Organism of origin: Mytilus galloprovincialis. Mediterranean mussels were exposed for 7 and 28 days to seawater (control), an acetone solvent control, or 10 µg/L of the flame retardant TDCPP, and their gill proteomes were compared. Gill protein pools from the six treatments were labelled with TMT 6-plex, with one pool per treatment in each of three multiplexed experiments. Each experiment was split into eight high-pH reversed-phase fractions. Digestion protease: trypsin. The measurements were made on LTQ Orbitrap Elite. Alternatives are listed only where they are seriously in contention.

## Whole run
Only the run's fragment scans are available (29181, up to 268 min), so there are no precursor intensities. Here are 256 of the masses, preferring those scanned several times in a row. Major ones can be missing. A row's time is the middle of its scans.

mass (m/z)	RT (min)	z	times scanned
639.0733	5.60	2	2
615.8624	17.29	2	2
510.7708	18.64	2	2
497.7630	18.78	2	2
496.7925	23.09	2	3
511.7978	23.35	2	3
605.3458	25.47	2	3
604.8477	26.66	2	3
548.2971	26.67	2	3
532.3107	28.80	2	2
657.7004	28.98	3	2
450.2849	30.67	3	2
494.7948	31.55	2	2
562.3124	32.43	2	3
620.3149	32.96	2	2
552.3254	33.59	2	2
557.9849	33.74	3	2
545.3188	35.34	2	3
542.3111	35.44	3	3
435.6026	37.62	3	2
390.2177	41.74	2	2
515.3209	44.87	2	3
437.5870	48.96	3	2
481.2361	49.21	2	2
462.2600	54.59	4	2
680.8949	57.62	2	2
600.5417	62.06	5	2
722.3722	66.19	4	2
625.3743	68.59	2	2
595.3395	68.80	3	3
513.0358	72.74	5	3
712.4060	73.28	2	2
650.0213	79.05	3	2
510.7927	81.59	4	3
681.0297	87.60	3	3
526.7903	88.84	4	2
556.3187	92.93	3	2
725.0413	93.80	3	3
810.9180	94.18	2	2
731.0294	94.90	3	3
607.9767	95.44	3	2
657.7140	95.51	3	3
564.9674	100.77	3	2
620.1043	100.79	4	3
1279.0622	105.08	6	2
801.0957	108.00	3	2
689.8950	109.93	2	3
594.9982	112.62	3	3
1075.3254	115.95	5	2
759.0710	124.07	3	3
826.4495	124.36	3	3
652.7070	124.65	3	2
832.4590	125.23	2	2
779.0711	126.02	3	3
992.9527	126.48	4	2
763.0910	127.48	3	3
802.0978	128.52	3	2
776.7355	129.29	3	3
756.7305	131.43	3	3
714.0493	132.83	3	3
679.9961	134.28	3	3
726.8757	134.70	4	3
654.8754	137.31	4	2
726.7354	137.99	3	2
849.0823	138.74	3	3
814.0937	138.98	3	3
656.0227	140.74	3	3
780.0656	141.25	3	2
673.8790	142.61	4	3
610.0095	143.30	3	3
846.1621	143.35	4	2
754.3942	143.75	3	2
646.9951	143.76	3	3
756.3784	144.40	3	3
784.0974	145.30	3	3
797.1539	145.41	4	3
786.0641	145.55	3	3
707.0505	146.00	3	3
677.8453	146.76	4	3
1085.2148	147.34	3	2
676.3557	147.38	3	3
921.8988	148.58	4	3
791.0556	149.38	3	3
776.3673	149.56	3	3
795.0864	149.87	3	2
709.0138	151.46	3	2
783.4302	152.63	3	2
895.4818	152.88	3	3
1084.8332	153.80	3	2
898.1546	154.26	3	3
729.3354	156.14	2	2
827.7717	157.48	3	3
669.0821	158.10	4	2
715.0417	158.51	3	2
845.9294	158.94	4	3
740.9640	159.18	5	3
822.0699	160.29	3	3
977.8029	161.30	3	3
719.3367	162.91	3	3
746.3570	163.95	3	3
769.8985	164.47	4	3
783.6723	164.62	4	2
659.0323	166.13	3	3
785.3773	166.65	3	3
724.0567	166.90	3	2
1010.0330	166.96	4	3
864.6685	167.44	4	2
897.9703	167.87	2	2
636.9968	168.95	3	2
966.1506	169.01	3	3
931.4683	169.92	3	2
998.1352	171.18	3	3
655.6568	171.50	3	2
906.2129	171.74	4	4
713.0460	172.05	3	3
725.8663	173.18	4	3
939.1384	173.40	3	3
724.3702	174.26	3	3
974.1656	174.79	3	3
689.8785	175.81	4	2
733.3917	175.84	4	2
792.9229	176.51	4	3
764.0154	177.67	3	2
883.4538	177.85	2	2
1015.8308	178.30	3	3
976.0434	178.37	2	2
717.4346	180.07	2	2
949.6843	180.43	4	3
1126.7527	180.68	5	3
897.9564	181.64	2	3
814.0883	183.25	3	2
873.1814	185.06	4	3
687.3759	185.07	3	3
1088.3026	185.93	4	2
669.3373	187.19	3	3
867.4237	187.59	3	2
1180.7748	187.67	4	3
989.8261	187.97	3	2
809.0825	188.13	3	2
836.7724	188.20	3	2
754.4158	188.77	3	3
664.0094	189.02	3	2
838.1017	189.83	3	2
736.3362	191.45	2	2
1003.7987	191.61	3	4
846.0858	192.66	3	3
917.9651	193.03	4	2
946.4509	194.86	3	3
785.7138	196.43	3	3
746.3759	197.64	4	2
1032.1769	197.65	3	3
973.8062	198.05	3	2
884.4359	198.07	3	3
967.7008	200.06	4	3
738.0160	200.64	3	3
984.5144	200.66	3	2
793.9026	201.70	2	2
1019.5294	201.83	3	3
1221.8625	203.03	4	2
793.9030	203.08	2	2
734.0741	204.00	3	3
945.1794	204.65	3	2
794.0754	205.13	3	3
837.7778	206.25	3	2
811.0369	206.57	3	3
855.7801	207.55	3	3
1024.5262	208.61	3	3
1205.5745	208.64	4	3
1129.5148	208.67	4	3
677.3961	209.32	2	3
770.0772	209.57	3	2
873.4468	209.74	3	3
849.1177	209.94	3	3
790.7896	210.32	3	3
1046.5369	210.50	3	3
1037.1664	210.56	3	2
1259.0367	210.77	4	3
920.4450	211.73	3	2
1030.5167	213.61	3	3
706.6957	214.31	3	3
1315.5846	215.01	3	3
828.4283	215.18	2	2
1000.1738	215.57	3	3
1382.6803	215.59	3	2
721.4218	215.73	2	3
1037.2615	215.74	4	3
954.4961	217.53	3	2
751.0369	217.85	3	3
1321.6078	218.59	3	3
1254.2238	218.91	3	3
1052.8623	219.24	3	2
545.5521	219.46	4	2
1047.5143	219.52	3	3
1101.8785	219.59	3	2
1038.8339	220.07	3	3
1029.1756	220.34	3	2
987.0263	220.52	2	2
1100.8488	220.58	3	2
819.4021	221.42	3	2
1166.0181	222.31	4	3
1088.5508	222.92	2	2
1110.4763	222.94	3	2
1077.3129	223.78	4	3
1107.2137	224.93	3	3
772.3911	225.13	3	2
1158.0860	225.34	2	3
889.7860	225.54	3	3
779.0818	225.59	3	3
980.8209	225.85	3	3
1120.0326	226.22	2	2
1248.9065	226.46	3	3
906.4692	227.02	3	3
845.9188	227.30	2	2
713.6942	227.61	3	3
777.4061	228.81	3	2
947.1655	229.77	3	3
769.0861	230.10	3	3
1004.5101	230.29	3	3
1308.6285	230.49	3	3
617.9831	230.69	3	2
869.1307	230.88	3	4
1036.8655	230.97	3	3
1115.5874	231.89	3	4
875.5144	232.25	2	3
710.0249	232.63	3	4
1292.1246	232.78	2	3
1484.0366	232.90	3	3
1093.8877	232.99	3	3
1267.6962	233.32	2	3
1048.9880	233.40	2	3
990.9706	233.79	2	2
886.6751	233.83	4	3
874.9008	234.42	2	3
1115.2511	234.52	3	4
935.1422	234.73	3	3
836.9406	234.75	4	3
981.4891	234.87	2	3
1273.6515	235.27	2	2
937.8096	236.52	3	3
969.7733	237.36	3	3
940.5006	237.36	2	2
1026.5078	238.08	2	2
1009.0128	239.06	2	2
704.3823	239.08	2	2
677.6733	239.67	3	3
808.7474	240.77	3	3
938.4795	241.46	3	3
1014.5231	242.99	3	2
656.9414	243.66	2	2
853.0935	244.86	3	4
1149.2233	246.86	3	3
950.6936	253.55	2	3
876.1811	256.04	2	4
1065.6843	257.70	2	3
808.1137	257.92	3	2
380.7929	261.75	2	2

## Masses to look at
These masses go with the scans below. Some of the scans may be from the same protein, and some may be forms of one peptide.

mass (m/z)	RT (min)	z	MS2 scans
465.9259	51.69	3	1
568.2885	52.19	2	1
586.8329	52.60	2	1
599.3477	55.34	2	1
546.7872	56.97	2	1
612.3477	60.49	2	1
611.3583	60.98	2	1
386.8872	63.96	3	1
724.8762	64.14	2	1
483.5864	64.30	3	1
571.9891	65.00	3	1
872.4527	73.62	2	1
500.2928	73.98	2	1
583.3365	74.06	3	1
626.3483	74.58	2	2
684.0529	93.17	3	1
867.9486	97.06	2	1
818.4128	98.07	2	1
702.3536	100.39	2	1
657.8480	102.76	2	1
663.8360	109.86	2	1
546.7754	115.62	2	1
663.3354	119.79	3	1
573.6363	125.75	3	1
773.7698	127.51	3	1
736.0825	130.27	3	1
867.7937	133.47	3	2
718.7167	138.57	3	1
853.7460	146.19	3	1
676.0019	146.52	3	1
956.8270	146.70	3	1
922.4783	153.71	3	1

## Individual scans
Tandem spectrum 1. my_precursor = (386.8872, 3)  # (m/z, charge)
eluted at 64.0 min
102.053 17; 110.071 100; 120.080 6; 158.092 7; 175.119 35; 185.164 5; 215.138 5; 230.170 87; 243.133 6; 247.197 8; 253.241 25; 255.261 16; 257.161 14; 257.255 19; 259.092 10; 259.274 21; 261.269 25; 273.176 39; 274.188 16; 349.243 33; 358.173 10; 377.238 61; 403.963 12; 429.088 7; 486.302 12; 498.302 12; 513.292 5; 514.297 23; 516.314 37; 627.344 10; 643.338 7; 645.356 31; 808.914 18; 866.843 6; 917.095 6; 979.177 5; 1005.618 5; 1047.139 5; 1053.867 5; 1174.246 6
Sequence: [+229.1629]-FHEEIVR (firm)
Protein: Dynein heavy chain, axonemal (MGAL_10B063052, A0A8B6HBF9)
Peaks accounted for: imm(H) at 110.071 | tag ion at 230.170 | b1 at 377.238 | y4 at 516.314 | y1 at 175.119 | a1 at 349.243 | y5 at 645.356 | b2 at 514.297 | imm(E) at 102.053 | y2 at 274.188 | y2-NH3 at 257.161 | y4-H2O at 498.302 | a2 at 486.302 | y5-H2O at 627.344 | int. EE at 259.092 | y1-NH3 at 158.092 | b3 at 643.338 | imm(F) at 120.080 | int. EI at 243.133 | int. EI-CO at 215.138

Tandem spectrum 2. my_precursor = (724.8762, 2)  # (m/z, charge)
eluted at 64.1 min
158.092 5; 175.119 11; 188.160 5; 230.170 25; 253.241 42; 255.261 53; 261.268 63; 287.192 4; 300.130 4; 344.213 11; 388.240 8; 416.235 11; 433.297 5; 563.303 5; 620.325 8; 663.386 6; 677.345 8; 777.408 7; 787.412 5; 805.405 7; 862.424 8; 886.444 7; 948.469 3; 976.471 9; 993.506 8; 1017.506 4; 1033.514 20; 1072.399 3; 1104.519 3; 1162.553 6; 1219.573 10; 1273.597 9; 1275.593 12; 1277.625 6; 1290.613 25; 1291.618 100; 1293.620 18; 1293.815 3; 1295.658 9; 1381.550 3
Sequence: [+229.1629]-GEFGGQGNQGIR (firm)
Protein: Collagen, type IV, alpha (MGAL_10B012425, A0A8B6CMT7)
Peaks accounted for: tag ion at 230.170 | y10 at 1033.514 | b2 at 416.235 | y1 at 175.119 | b8 at 976.471 | b5 at 677.345 | b4 at 620.325 | a2 at 388.240 | b7 at 862.424 | b6 at 805.405 | a6 at 777.408 | y9 at 886.444 | y11 at 1162.553 | y1-NH3 at 158.092 | b3 at 563.303 | b1 at 287.192 | int. QGN at 300.130 | a8 at 948.469 | b9 at 1104.519

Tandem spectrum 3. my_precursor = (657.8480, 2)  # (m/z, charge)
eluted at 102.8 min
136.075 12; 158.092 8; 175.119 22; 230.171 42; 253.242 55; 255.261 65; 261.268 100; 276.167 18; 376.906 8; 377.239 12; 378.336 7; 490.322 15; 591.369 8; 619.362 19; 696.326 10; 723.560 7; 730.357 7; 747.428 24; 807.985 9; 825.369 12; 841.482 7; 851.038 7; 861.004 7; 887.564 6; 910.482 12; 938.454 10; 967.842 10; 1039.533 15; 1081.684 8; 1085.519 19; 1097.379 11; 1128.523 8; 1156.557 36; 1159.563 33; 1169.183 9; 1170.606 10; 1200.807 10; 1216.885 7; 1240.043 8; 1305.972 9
Sequence: [+229.1629]-FIEQYETR (firm)
Protein: Beta-taxilin (MGAL_10B076105, A0A8B6EQC4)
Peaks accounted for: tag ion at 230.171 | b4 at 747.428 | y1 at 175.119 | b3 at 619.362 | y2 at 276.167 | b2 at 490.322 | b6 at 1039.533 | b1 at 377.239 | b5 at 910.482 | y6 at 825.369 | imm(Y) at 136.075 | y5 at 696.326 | y7 at 938.454 | y1-NH3 at 158.092 | a3 at 591.369

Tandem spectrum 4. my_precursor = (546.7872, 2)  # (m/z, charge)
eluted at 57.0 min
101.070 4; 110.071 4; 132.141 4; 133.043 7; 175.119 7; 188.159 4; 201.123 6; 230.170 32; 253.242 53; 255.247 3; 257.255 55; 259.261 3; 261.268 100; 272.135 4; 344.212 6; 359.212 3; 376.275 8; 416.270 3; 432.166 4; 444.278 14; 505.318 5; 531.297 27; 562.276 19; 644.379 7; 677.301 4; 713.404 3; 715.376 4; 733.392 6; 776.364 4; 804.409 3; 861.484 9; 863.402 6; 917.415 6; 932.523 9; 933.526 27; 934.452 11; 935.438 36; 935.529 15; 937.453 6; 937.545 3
Sequence: [+229.1629]-SVDIC[+57.0215]NR (firm)
Protein: Glutamate receptor, ionotropic, invertebrate (MGAL_10B009685, A0A8B6G384)
Peaks accounted for: tag ion at 230.170 | b3 at 531.297 | y4 at 562.276 | y1 at 175.119 | imm(C(cam)) at 133.043 | b4 at 644.379 | y5 at 677.301 | y3-NH3 at 432.166 | y2-NH3 at 272.135 | y6 at 776.364 | b5 at 804.409 | b2 at 416.270

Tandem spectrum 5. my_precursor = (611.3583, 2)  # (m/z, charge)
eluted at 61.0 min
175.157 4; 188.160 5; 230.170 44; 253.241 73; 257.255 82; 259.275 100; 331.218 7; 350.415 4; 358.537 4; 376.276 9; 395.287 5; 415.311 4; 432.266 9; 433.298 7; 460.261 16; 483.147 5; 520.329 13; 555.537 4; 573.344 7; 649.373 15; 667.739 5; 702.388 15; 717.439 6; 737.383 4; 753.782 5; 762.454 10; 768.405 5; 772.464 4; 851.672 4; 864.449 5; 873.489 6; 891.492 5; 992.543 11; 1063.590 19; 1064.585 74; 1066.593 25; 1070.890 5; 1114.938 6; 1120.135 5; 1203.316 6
Sequence: [+229.1629]-TEIESGK[+229.1629] (tentative) or [+229.1629]-TIEESGK[+229.1629] (speculative)
The order of two neighbouring residues is in doubt.
Fragments explained for the leading candidate: tag ion at 230.170 | b2 at 460.261 | y4 at 649.373 | b4 at 702.388 | y3 at 520.329 | y5 at 762.454 | a2 at 432.266 | y1 at 376.276 | b3 at 573.344 | b1 at 331.218 | y2 at 433.298 | y6-H2O at 873.489 | y6 at 891.492

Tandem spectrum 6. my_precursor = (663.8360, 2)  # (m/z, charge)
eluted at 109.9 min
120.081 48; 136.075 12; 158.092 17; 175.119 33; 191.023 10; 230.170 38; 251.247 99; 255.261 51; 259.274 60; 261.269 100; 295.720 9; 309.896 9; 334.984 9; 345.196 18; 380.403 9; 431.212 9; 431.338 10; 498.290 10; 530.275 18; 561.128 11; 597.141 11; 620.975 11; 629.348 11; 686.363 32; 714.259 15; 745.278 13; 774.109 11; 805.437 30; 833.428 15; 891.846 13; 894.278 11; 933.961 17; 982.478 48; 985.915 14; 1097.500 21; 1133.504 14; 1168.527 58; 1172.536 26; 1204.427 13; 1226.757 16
Sequence: [+229.1629]-DGQVGFFGDR (firm)
Protein: Collagen, type IV, alpha (MGAL_10B012425, A0A8B6CMT7)
Peaks accounted for: imm(F) at 120.081 | y9 at 982.478 | tag ion at 230.170 | y1 at 175.119 | b5 at 686.363 | a6 at 805.437 | b3 at 530.275 | b1 at 345.196 | y1-NH3 at 158.092 | b6 at 833.428 | b4 at 629.348

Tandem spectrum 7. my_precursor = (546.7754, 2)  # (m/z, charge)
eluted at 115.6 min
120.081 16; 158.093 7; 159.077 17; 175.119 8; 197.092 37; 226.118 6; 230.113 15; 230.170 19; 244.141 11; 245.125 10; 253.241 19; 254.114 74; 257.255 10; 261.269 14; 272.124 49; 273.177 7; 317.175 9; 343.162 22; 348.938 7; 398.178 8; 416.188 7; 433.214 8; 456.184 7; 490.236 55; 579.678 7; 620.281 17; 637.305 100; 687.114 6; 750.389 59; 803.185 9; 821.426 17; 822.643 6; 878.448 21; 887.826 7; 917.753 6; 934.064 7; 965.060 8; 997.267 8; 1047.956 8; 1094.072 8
Sequence: [+42.0106]-ATGALFGGNSR (firm)
Protein: Proteasomal ubiquitin receptor ADRM1 (MGAL_10B066593, A0A8B6FA13)
Peaks accounted for: y6 at 637.305 | b3-H2O at 254.114 | y7 at 750.389 | y5 at 490.236 | b3 at 272.124 | b2-H2O at 197.092 | b4 at 343.162 | y9 at 878.448 | y6-NH3 at 620.281 | int. TG at 159.077 | y8 at 821.426 | imm(F) at 120.081 | int. TGA at 230.113 | y2-H2O at 244.141 | y2-NH3 at 245.125 | y1 at 175.119 | y4 at 433.214 | y4-NH3 at 416.188 | y1-NH3 at 158.093

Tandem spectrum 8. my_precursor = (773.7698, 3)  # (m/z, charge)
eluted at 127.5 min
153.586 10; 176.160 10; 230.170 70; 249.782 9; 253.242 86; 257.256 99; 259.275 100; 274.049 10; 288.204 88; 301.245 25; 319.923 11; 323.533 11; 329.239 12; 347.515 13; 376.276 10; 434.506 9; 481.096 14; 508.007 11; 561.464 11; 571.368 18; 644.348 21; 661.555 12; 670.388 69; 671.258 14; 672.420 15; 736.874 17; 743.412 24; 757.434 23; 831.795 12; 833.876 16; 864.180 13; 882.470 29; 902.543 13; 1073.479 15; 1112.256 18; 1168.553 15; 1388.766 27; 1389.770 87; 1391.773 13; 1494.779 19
Sequence: [+229.1629]-VIEEGPEPK[+229.1629]PDLPGDLR (good)
Protein: Intron-binding protein aquarius (MGAL_10B051252, A0A8B6FNS3)
Peaks accounted for: y2 at 288.204 | tag ion at 230.170 | y6 at 670.388 | y8 at 882.470 | a1 at 301.245 | b5 at 757.434 | b3 at 571.368 | b1 at 329.239

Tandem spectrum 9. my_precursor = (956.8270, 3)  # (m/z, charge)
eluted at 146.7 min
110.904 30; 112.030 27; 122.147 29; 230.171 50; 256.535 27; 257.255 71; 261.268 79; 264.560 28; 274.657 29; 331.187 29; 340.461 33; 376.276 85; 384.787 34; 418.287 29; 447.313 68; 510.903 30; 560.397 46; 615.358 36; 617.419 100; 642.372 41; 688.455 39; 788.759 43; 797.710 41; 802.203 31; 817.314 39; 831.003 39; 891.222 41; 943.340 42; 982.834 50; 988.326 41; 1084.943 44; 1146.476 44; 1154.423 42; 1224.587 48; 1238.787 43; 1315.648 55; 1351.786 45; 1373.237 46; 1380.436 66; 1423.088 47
Sequence: unassigned

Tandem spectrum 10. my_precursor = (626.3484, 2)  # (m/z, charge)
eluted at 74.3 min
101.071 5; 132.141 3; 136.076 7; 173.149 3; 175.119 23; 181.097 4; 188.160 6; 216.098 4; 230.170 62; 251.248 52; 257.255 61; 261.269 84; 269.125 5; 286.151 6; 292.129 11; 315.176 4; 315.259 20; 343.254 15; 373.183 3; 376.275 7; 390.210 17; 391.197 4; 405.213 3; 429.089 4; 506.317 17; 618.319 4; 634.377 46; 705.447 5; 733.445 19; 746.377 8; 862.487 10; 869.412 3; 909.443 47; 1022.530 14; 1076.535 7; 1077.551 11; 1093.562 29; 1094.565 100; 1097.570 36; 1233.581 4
Sequence: [+229.1629]-IYQVESQR (firm)
Protein: Arachidonate 5-lipoxygenase (MGAL_10B037563, A0A8B6EVT8)
Peaks accounted for: tag ion at 230.170 | y7 at 909.443 | b3 at 634.377 | y1 at 175.119 | a1 at 315.259 | b4 at 733.445 | b2 at 506.317 | y3 at 390.210 | b1 at 343.254 | b5 at 862.487 | y6 at 746.377 | imm(Y) at 136.076 | y2-NH3 at 286.151 | a4 at 705.447 | imm(Q) at 101.071 | int. YQV at 391.197 | y5 at 618.319 | y3-NH3 at 373.183

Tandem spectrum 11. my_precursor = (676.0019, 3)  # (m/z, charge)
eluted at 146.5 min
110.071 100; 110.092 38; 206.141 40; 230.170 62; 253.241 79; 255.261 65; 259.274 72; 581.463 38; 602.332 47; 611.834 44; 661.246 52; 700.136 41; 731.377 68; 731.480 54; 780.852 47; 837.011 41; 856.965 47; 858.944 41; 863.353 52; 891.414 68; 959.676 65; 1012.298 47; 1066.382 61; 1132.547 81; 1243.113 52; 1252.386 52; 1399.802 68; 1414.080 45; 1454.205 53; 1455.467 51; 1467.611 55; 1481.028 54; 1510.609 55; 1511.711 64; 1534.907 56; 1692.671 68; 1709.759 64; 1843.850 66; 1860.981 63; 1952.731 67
Sequence: [+229.1629]-ATAEEC[+57.0215]LQHPWLNEV (good)
Protein: non-specific serine/threonine protein kinase (MGAL_10B014120, A0A8B6FHR9)
Peaks accounted for: imm(H) at 110.071 | b8 at 1132.547 | b5 at 731.377 | b6 at 891.414 | tag ion at 230.170 | b4 at 602.332

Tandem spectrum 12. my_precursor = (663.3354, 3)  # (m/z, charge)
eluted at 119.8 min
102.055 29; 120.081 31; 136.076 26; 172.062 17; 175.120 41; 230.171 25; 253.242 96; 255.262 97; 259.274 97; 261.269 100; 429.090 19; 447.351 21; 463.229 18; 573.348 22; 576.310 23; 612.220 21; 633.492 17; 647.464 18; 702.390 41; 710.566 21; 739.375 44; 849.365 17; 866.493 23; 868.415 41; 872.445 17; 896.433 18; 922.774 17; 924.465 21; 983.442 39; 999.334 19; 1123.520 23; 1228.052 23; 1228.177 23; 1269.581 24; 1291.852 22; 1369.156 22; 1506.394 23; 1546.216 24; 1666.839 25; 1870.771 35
Sequence: [+229.1629]-ELTEFRDEYLNSSR (firm)
Protein: Caspase 7 (MGAL_10B076107, A0A8B6EQN3)
Peaks accounted for: y6 at 739.375 | y7 at 868.415 | b4 at 702.390 | y1 at 175.120 | y8 at 983.442 | imm(F) at 120.081 | imm(E) at 102.055 | imm(Y) at 136.076 | tag ion at 230.171 | y10-NH3 at 1269.581 | y5 at 576.310 | b3 at 573.348 | y4 at 463.229

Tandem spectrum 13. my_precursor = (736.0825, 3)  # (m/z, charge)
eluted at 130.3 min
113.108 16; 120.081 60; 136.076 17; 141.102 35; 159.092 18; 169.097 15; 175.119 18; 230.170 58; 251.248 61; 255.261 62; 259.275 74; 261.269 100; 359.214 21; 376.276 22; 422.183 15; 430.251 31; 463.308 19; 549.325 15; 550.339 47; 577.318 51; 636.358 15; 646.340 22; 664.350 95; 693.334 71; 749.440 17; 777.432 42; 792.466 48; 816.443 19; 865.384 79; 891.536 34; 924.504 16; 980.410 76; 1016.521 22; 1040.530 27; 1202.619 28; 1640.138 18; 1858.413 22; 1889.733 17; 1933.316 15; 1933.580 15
Sequence: [+229.1629]-SRVEDAEVSIVEISSK[+229.1629] (firm)
Protein: Diaphanous 2 (MGAL_10B076882, A0A8B6H362)
Peaks accounted for: tag ion at 230.170 | y5 at 792.466 | y3 at 550.339 | y6 at 891.536 | b9 at 1202.619 | y1 at 376.276 | b7 at 1016.521 | y2 at 463.308 | b5 at 816.443

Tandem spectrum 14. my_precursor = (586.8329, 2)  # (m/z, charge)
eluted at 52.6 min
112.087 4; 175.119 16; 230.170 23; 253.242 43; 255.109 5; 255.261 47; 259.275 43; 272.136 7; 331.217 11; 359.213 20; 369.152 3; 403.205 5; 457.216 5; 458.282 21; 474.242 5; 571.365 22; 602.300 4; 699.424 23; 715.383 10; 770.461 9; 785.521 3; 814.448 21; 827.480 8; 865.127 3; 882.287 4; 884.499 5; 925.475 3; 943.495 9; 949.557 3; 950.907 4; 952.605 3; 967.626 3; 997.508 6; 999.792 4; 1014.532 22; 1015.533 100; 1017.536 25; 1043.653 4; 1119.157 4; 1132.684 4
Sequence: [+229.1629]-EVLQAGGNR (firm)
Protein: Uncharacterized protein (MGAL_10B060076, A0A8B6C0E1)
Peaks accounted for: tag ion at 230.170 | b4 at 699.424 | b3 at 571.365 | b2 at 458.282 | y8 at 814.448 | b1 at 359.213 | y1 at 175.119 | a1 at 331.217 | y7 at 715.383 | b5 at 770.461 | b6 at 827.480 | y2-NH3 at 272.136 | y5 at 474.242 | y4 at 403.205 | y5-NH3 at 457.216 | b7 at 884.499 | y6 at 602.300 | imm(R-NH3) at 112.087

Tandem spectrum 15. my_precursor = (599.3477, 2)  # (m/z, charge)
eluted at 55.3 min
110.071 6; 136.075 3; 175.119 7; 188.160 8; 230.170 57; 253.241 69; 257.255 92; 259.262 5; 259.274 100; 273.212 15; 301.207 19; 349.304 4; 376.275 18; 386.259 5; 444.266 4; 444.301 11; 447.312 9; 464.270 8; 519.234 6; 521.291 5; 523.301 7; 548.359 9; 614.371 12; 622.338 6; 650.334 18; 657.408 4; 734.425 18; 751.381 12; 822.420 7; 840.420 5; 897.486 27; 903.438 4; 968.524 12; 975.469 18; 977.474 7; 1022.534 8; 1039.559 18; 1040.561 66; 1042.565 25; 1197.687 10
Sequence: [+229.1629]-AYGETAK[+229.1629] (firm)
Protein: Nuclear autoantigenic sperm protein (MGAL_10B092150, A0A8B6DVF7)
Peaks accounted for: tag ion at 230.170 | y6 at 897.486 | b1 at 301.207 | b4 at 650.334 | y1 at 376.275 | y5 at 734.425 | a1 at 273.212 | b5 at 751.381 | p at 1197.687 | y2 at 447.312 | y3 at 548.359 | b2 at 464.270 | b6 at 822.420 | a4 at 622.338 | b3 at 521.291 | imm(Y) at 136.075

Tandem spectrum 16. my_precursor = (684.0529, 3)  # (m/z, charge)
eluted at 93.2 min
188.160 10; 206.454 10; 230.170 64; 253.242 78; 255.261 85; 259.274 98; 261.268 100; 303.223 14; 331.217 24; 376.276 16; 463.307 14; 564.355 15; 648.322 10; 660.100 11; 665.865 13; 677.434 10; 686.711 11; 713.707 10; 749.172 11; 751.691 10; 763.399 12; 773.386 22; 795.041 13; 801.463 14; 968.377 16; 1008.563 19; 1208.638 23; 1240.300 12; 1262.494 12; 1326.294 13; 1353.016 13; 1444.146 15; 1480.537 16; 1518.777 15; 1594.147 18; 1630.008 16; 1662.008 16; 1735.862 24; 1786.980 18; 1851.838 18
Sequence: [+229.1629]-TPESEIRTETLTSK[+229.1629] (good)
Protein: Chromo domain-containing protein (MGAL_10B082718, A0A8B6CJE0)
Peaks accounted for: tag ion at 230.170 | b1 at 331.217 | b5 at 773.386 | y1 at 376.276 | y3 at 564.355 | y2 at 463.307 | a1 at 303.223 | y4 at 677.434

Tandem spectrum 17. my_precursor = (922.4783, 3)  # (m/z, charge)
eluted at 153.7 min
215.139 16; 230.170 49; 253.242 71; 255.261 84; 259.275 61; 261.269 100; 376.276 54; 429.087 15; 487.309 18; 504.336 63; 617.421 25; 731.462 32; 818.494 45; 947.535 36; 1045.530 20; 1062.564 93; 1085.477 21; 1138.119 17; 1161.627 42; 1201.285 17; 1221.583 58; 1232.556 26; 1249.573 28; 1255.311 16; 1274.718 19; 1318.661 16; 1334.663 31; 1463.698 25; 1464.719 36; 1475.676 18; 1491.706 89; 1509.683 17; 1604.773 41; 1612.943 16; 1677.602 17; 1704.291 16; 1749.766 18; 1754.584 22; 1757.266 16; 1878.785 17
Sequence: [+229.1629]-EGRPSGEC[+57.0215]FIELVDESNLQK[+229.1629] (firm)
Protein: Heterogeneous nuclear ribonucleoprotein F/H (MGAL_10B079349, A0A8B6DV60)
Peaks accounted for: y7 at 1062.564 | b11 at 1491.706 | y2 at 504.336 | a9 at 1221.583 | y1 at 376.276 | tag ion at 230.170 | y5 at 818.494 | y8 at 1161.627 | b12 at 1604.773 | y6 at 947.535 | y4 at 731.462 | b9 at 1249.573 | b9-NH3 at 1232.556 | y3 at 617.421 | b8-NH3 at 1085.477 | y7-NH3 at 1045.530 | y9 at 1274.718 | y2-NH3 at 487.309

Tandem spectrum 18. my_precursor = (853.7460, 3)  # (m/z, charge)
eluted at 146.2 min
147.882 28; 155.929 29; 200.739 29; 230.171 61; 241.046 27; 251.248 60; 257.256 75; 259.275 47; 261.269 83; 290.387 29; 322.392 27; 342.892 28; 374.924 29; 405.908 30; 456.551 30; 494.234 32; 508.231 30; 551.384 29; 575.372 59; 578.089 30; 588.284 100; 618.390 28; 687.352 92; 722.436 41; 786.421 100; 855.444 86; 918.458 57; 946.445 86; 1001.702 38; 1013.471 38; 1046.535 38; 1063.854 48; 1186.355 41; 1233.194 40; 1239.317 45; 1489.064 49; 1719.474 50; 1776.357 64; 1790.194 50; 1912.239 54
Sequence: [+229.1629]-DNEVVC[+57.0215]VPC[+57.0215]YEDQFAQK[+229.1629] (good)
Protein: Uncharacterized protein (MGAL_10B031643, A0A8B6FV73)
Peaks accounted for: b3 at 588.284 | b5 at 786.421 | b4 at 687.352 | b6 at 946.445 | tag ion at 230.171 | y3 at 575.372 | a6 at 918.458 | y4 at 722.436

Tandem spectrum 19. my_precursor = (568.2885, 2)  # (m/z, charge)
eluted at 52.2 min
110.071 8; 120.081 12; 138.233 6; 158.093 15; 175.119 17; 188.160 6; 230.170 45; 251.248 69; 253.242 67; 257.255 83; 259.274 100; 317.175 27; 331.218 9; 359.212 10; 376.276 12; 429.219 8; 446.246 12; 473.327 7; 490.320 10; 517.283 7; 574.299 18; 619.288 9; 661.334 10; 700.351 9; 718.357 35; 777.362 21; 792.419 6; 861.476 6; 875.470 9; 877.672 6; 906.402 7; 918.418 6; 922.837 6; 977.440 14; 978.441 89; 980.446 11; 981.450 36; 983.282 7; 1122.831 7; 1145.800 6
Sequence: [+229.1629]-EASGSGWGR (firm)
Protein: TROVE domain-containing protein (MGAL_10B085331, A0A8B6HP81)
Peaks accounted for: tag ion at 230.170 | b6 at 718.357 | y8 at 777.362 | b4 at 574.299 | y1 at 175.119 | y1-NH3 at 158.093 | b5 at 661.334 | b1 at 359.212 | y6 at 619.288 | b6-H2O at 700.351 | a1 at 331.218 | b3 at 517.283

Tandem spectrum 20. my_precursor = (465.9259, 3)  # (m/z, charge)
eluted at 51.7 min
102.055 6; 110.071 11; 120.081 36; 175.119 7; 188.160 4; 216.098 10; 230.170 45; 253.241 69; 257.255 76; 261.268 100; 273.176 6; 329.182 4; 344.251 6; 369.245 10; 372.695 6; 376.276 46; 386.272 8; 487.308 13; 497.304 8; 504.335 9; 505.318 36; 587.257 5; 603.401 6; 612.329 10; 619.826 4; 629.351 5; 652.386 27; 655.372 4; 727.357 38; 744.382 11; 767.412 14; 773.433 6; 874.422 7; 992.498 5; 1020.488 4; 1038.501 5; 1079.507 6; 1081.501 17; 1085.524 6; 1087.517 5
Sequence: [+229.1629]-RQDDFEK[+229.1629] (firm)
Protein: PH domain-containing protein (MGAL_10B043892, A0A8B6EVN7)
Peaks accounted for: y1 at 376.276 | tag ion at 230.170 | b4-NH3 at 727.357 | imm(F) at 120.081 | y2 at 505.318 | y3 at 652.386 | y4 at 767.412 | y2-H2O at 487.308 | b4 at 744.382 | b3-NH3 at 612.329 | b2-NH3 at 497.304 | b1 at 386.272 | b5-NH3 at 874.422 | imm(E) at 102.055 | b4++ at 372.695 | b3 at 629.351 | a6 at 992.498 | b6 at 1020.488

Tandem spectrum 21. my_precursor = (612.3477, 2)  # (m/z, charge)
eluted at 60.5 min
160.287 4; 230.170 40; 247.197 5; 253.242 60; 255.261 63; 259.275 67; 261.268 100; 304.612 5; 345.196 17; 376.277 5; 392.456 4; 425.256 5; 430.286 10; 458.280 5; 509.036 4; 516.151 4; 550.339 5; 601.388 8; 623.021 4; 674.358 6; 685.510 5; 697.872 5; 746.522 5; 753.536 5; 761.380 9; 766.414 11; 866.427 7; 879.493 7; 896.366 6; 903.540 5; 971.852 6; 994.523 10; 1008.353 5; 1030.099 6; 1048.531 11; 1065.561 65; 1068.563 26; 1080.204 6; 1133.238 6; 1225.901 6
Sequence: [+229.1629]-DLSESSK[+229.1629] (tentative)
Protein: Stalled ribosome sensor GCN1-like N-terminal domain-containing protein (MGAL_10B058950, A0A8B6DES8), if the peptide is right
Peaks accounted for: tag ion at 230.170 | b1 at 345.196 | y5 at 766.414 | a2 at 430.286 | b5 at 761.380 | y6 at 879.493 | b4 at 674.358 | y3 at 550.339 | y1 at 376.277 | b2 at 458.280

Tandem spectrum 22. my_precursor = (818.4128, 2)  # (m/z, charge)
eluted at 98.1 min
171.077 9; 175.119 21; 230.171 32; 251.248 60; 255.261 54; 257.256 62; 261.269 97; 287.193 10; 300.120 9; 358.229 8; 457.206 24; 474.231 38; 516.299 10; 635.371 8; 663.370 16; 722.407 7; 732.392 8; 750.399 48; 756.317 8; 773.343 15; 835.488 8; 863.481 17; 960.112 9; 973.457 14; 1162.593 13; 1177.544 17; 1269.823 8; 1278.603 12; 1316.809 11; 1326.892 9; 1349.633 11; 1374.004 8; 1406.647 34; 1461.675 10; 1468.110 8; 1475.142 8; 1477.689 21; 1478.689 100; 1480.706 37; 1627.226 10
Sequence: [+229.1629]-GATGFSIP[+15.9949]GEP[+15.9949]GER (fair)
Protein: Collagen, type IV, alpha (MGAL_10B012425, A0A8B6CMT7), if the peptide is right
Peaks accounted for: b6 at 750.399 | y4 at 474.231 | tag ion at 230.171 | y4-NH3 at 457.206 | y1 at 175.119 | b7 at 863.481 | y11 at 1177.544 | b5 at 663.370 | y7 at 773.343 | y9 at 973.457 | b10 at 1162.593 | y12 at 1278.603 | y13 at 1349.633 | b1 at 287.193 | b4 at 516.299 | int. P[+15.9949]GE at 300.120 | b2 at 358.229 | b6-H2O at 732.392 | y7-NH3 at 756.317 | a7 at 835.488 | a5 at 635.371 | a6 at 722.407

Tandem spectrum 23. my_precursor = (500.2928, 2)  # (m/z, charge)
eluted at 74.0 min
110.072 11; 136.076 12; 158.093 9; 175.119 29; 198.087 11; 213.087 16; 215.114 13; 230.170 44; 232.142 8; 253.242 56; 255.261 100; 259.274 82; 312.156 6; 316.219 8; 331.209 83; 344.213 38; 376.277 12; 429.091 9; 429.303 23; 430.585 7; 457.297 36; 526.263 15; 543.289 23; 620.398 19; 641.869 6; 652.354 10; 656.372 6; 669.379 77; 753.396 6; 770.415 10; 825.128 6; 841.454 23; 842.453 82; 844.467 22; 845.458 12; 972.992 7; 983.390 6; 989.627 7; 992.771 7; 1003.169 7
Sequence: [+229.1629]-NLPDVGR (good)
Protein: Chromo domain-containing protein (MGAL_10B082718, A0A8B6CJE0)
Peaks accounted for: y3 at 331.209 | b4 at 669.379 | tag ion at 230.170 | b1 at 344.213 | b2 at 457.297 | y1 at 175.119 | y5 at 543.289 | a2 at 429.303 | y5-NH3 at 526.263 | y2-NH3 at 215.114 | b4-NH3 at 652.354 | y1-NH3 at 158.093 | a1 at 316.219 | y2 at 232.142 | y6 at 656.372 | int. PDV at 312.156

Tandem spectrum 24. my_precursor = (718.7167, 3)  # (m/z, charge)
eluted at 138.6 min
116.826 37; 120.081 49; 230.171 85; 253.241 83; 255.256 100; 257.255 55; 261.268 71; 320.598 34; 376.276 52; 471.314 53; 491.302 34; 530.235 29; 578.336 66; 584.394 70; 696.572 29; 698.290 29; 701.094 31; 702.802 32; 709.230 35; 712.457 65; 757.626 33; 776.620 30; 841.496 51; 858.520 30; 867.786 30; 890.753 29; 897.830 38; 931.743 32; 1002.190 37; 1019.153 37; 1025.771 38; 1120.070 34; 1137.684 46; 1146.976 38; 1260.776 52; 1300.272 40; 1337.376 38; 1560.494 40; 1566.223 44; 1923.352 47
Sequence: [+229.1629]-LQLQEQYDTDLSDK[+229.1629] (firm)
Protein: Upstream activation factor subunit UAF30 (MGAL_10B078245, A0A8B6DH22)
Peaks accounted for: tag ion at 230.171 | b3 at 584.394 | y3 at 578.336 | b4 at 712.457 | b2 at 471.314 | y1 at 376.276 | b5 at 841.496 | y2 at 491.302

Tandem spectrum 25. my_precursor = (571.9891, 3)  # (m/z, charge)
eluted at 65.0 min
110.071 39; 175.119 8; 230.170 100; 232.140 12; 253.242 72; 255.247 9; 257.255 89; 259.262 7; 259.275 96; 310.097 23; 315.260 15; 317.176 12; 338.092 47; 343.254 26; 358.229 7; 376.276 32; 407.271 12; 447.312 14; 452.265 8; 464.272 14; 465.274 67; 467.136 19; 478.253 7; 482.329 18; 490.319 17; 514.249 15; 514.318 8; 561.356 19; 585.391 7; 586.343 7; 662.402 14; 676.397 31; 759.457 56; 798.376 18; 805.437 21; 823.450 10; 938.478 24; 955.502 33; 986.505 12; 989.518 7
Sequence: [+229.1629]-IRPEDDPTNAK[+229.1629] (firm)
Protein: Glutamate receptor, ionotropic, invertebrate (MGAL_10B009685, A0A8B6G384)
Peaks accounted for: tag ion at 230.170 | y5 at 759.457 | b6 at 955.502 | y1 at 376.276 | b1 at 343.254 | b6-NH3 at 938.478 | y3 at 561.356 | b2-NH3 at 482.329 | a1 at 315.260 | y2 at 447.312 | y4 at 662.402 | b5-NH3 at 823.450 | y7 at 989.518 | b6++ at 478.253

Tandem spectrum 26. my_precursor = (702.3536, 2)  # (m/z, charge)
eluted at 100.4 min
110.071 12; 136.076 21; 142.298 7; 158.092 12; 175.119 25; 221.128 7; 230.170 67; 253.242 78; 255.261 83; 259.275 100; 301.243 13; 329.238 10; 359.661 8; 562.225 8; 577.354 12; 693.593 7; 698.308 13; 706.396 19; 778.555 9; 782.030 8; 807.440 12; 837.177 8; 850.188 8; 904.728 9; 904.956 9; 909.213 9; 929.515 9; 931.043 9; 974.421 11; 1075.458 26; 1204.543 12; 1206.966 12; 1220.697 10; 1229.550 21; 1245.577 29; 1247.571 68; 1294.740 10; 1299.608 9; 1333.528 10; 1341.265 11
Sequence: [+229.1629]-VTFETYSGDR (firm)
Protein: MYCBP-associated protein (MGAL_10B006969, A0A8B6BIY8)
Peaks accounted for: tag ion at 230.170 | y9 at 1075.458 | y1 at 175.119 | imm(Y) at 136.076 | b4 at 706.396 | y6 at 698.308 | a1 at 301.243 | b3 at 577.354 | b5 at 807.440 | y1-NH3 at 158.092 | y8 at 974.421 | b1 at 329.238

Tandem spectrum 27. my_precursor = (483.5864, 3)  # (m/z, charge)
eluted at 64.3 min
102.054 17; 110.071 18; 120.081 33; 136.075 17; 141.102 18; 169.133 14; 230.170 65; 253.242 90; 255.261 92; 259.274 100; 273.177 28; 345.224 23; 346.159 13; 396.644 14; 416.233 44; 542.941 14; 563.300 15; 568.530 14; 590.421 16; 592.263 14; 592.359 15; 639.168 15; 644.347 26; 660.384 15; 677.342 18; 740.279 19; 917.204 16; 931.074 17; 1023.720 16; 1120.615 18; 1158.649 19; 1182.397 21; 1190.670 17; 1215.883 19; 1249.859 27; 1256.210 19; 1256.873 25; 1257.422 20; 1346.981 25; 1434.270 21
Same neutral mass as scan 2, in a different charge state and at about the same time. Shared peaks include that scan's b2, b3 and b5.
Sequence: [+229.1629]-GEFGGQGNQGIR (good)
Protein: Collagen, type IV, alpha (MGAL_10B012425, A0A8B6CMT7)
Peaks accounted for: tag ion at 230.170 | b2 at 416.233 | imm(F) at 120.081 | y6 at 644.347 | y3 at 345.224 | b5 at 677.342 | imm(E) at 102.054 | b3 at 563.300

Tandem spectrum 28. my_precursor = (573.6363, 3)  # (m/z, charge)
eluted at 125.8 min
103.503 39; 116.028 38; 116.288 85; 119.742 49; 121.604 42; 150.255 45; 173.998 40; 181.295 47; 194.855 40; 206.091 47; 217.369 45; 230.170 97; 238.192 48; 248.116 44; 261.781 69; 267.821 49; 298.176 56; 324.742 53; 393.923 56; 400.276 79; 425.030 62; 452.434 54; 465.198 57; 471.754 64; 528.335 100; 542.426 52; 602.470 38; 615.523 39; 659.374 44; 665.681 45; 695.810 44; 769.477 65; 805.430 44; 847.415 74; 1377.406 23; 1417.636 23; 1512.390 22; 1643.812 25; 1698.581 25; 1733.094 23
Sequence: [+229.1629]-VAQMNVDLSVEER (good)
Protein: 14-3-3 protein epsilon (MGAL_10B038779, A0A8B6GKK5)
Peaks accounted for: b3 at 528.335 | tag ion at 230.170 | b2 at 400.276 | y7 at 847.415 | b4 at 659.374

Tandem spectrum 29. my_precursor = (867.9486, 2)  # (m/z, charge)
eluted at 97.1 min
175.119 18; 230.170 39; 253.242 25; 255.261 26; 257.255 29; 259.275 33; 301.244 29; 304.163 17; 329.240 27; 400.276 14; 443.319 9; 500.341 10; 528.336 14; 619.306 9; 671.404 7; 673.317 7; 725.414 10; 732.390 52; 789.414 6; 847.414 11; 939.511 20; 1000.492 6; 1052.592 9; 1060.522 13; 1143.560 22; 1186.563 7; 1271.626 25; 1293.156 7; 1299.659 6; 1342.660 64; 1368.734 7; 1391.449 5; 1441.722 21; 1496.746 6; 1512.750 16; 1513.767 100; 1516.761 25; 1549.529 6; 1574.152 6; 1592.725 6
Against scan 28, this peptide measures about 16.00 Da heavier. The peaks in common include scan 28's b2, b3 and y7.
Sequence: [+229.1629]-VAQM[+15.9949]NVDLSVEER (firm)
Protein: 14-3-3 protein epsilon (MGAL_10B038779, A0A8B6GKK5)
Peaks accounted for: y12-CH4SO at 1342.660 | y6 at 732.390 | tag ion at 230.170 | a1 at 301.244 | b1 at 329.240 | y11-CH4SO at 1271.626 | y10-CH4SO at 1143.560 | b7-CH4SO at 939.511 | y1 at 175.119 | y2 at 304.163 | b3 at 528.336 | b2 at 400.276 | y9 at 1060.522 | y7 at 847.414 | b5-CH4SO at 725.414 | a3 at 500.341 | b8-CH4SO at 1052.592 | y5 at 619.306 | b5 at 789.414

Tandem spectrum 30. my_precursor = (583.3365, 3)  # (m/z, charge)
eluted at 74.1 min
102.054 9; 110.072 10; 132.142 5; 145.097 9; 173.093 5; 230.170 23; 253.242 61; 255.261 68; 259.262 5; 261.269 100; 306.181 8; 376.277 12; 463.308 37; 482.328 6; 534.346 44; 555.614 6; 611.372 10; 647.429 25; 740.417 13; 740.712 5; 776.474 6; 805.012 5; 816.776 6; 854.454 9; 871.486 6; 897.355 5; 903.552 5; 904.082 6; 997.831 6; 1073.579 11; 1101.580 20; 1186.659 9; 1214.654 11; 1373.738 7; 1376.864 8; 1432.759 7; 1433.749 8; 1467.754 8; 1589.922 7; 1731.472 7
Sequence: [+229.1629]-LREENTELASK[+229.1629] (firm)
Protein: Beta-taxilin (MGAL_10B076105, A0A8B6EQC4)
Peaks accounted for: y3 at 534.346 | y2 at 463.308 | y4 at 647.429 | tag ion at 230.170 | b7 at 1101.580 | b4-NH3 at 740.417 | y1 at 376.277 | a7 at 1073.579 | b8 at 1214.654 | b3-NH3 at 611.372 | a8 at 1186.659 | b5-NH3 at 854.454 | imm(E) at 102.054 | b5 at 871.486 | b2-NH3 at 482.328 | y5 at 776.474

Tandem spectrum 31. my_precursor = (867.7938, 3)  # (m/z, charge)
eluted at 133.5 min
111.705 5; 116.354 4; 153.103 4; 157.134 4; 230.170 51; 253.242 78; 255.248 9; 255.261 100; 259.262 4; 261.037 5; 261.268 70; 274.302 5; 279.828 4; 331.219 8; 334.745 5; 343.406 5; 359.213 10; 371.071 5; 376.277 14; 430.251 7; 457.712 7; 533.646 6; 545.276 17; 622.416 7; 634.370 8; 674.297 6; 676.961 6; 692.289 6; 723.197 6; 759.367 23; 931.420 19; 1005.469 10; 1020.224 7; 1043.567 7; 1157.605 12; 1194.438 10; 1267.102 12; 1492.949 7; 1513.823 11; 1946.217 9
Sequence: [+229.1629]-EADVDGDGK[+229.1629]VNYEEFVK[+229.1629] (firm)
Protein: a variant or close relative of EF-hand domain-containing protein (MGAL_10B016975, A0A8B6EFT4)
Peaks accounted for: tag ion at 230.170 | b5 at 759.367 | b7 at 931.420 | b3 at 545.276 | y1 at 376.277 | y7 at 1157.605 | b1 at 359.213 | a1 at 331.219 | y6 at 1043.567 | b2 at 430.251 | y3 at 622.416

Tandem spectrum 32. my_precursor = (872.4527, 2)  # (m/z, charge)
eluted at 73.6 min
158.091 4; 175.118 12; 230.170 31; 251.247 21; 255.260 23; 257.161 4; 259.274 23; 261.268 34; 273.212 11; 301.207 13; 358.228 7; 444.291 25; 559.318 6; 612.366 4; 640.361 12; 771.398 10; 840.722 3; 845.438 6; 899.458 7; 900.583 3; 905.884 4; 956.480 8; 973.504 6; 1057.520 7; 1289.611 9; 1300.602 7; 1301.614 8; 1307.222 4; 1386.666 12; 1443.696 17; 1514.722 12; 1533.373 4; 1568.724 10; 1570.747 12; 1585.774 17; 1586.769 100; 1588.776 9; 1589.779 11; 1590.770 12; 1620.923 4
Sequence: [+229.1629]-AGPGQMQGTQDAVVR (firm)
Protein: Heterogeneous nuclear ribonucleoprotein F/H (MGAL_10B079349, A0A8B6DV60)
Peaks accounted for: tag ion at 230.170 | y4 at 444.291 | y14 at 1443.696 | b1 at 301.207 | b5 at 640.361 | y1 at 175.118 | y13 at 1386.666 | a1 at 273.212 | b6 at 771.398 | y12 at 1289.611 | b8 at 956.480 | b11 M+1 at 1301.614 | b11 at 1300.602 | b2 at 358.228 | b7 at 899.458 | b9 at 1057.520 | y9 at 973.504 | y8 at 845.438 | y5 at 559.318 | y1-NH3 at 158.091 | y2-NH3 at 257.161 | a5 at 612.366

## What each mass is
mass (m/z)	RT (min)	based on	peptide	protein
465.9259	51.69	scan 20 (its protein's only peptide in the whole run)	[+229.1629]-RQDDFEK[+229.1629]	PH domain-containing protein (A0A8B6EVN7) (rests on one peptide)
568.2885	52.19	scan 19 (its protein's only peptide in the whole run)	[+229.1629]-EASGSGWGR	TROVE domain-containing protein (A0A8B6HP81) (rests on one peptide)
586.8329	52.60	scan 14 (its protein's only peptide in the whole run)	[+229.1629]-EVLQAGGNR	Uncharacterized protein (A0A8B6C0E1) (rests on one peptide)
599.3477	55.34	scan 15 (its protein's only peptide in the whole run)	[+229.1629]-AYGETAK[+229.1629]	Nuclear autoantigenic sperm protein (A0A8B6DVF7) (rests on one peptide)
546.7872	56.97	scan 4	[+229.1629]-SVDIC[+57.0215]NR	Glutamate receptor, ionotropic, invertebrate (A0A8B6G384)
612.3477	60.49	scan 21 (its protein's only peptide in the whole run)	[+229.1629]-DLSESSK[+229.1629] (uncertain)	Stalled ribosome sensor GCN1-like N-terminal domain-containing protein (A0A8B6DES8), if the peptide is right (rests on one peptide)
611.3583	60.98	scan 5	[+229.1629]-TEIESGK[+229.1629] (only a guess)	-
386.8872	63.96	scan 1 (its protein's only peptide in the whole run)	[+229.1629]-FHEEIVR	Dynein heavy chain, axonemal (A0A8B6HBF9) (rests on one peptide)
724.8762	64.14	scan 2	[+229.1629]-GEFGGQGNQGIR	Collagen, type IV, alpha (A0A8B6CMT7)
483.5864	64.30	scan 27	[+229.1629]-GEFGGQGNQGIR	Collagen, type IV, alpha (A0A8B6CMT7)
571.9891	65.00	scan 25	[+229.1629]-IRPEDDPTNAK[+229.1629]	Glutamate receptor, ionotropic, invertebrate (A0A8B6G384)
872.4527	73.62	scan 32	[+229.1629]-AGPGQMQGTQDAVVR	Heterogeneous nuclear ribonucleoprotein F/H (A0A8B6DV60)
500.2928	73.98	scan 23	[+229.1629]-NLPDVGR	Chromo domain-containing protein (A0A8B6CJE0)
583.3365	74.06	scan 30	[+229.1629]-LREENTELASK[+229.1629]	Beta-taxilin (A0A8B6EQC4)
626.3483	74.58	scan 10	[+229.1629]-IYQVESQR	Arachidonate 5-lipoxygenase (A0A8B6EVT8)
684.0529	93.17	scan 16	[+229.1629]-TPESEIRTETLTSK[+229.1629]	Chromo domain-containing protein (A0A8B6CJE0)
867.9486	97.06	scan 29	[+229.1629]-VAQM[+15.9949]NVDLSVEER	14-3-3 protein epsilon (A0A8B6GKK5)
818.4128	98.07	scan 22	[+229.1629]-GATGFSIP[+15.9949]GEP[+15.9949]GER (uncertain)	Collagen, type IV, alpha (A0A8B6CMT7), if the peptide is right
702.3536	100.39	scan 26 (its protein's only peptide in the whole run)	[+229.1629]-VTFETYSGDR	MYCBP-associated protein (A0A8B6BIY8) (rests on one peptide)
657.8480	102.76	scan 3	[+229.1629]-FIEQYETR	Beta-taxilin (A0A8B6EQC4)
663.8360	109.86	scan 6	[+229.1629]-DGQVGFFGDR	Collagen, type IV, alpha (A0A8B6CMT7)
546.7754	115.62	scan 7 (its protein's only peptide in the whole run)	[+42.0106]-ATGALFGGNSR	Proteasomal ubiquitin receptor ADRM1 (A0A8B6FA13) (rests on one peptide)
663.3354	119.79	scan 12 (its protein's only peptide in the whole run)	[+229.1629]-ELTEFRDEYLNSSR	Caspase 7 (A0A8B6EQN3) (rests on one peptide)
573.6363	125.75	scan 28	[+229.1629]-VAQMNVDLSVEER	14-3-3 protein epsilon (A0A8B6GKK5)
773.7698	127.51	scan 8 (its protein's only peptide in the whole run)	[+229.1629]-VIEEGPEPK[+229.1629]PDLPGDLR	Intron-binding protein aquarius (A0A8B6FNS3) (rests on one peptide)
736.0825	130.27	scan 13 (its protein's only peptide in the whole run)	[+229.1629]-SRVEDAEVSIVEISSK[+229.1629]	Diaphanous 2 (A0A8B6H362) (rests on one peptide)
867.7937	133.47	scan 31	[+229.1629]-EADVDGDGK[+229.1629]VNYEEFVK[+229.1629]	a variant or close relative of EF-hand domain-containing protein (A0A8B6EFT4)
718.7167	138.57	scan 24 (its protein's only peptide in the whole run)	[+229.1629]-LQLQEQYDTDLSDK[+229.1629]	Upstream activation factor subunit UAF30 (A0A8B6DH22) (rests on one peptide)
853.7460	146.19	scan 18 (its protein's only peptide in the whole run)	[+229.1629]-DNEVVC[+57.0215]VPC[+57.0215]YEDQFAQK[+229.1629]	Uncharacterized protein (A0A8B6FV73) (rests on one peptide)
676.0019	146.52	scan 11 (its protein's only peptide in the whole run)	[+229.1629]-ATAEEC[+57.0215]LQHPWLNEV	non-specific serine/threonine protein kinase (A0A8B6FHR9) (rests on one peptide)
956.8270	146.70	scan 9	unassigned	-
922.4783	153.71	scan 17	[+229.1629]-EGRPSGEC[+57.0215]FIELVDESNLQK[+229.1629]	Heterogeneous nuclear ribonucleoprotein F/H (A0A8B6DV60)

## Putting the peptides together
- Scans 2, 6 and 27: 2 peptides of Collagen, type IV, alpha (MGAL_10B012425, A0A8B6CMT7). These scans cover residues 66-87 of its 1734 residues. Scan 22 may belong here too.
- Scans 3 and 30: 2 peptides of Beta-taxilin (MGAL_10B076105, A0A8B6EQC4). These scans cover residues 440-450 and 454-461 of its 739 residues.
- Scans 4 and 25: 2 peptides of Glutamate receptor, ionotropic, invertebrate (MGAL_10B009685, A0A8B6G384). These scans cover residues 175-185 and 356-362 of its 488 residues.
- Scans 16 and 23: 2 peptides of Chromo domain-containing protein (MGAL_10B082718, A0A8B6CJE0). These scans cover residues 107-120 and 163-169 of its 236 residues.
- Scans 17 and 32: 2 peptides of Heterogeneous nuclear ribonucleoprotein F/H (MGAL_10B079349, A0A8B6DV60). These scans cover residues 62-81 and 112-126 of its 513 residues.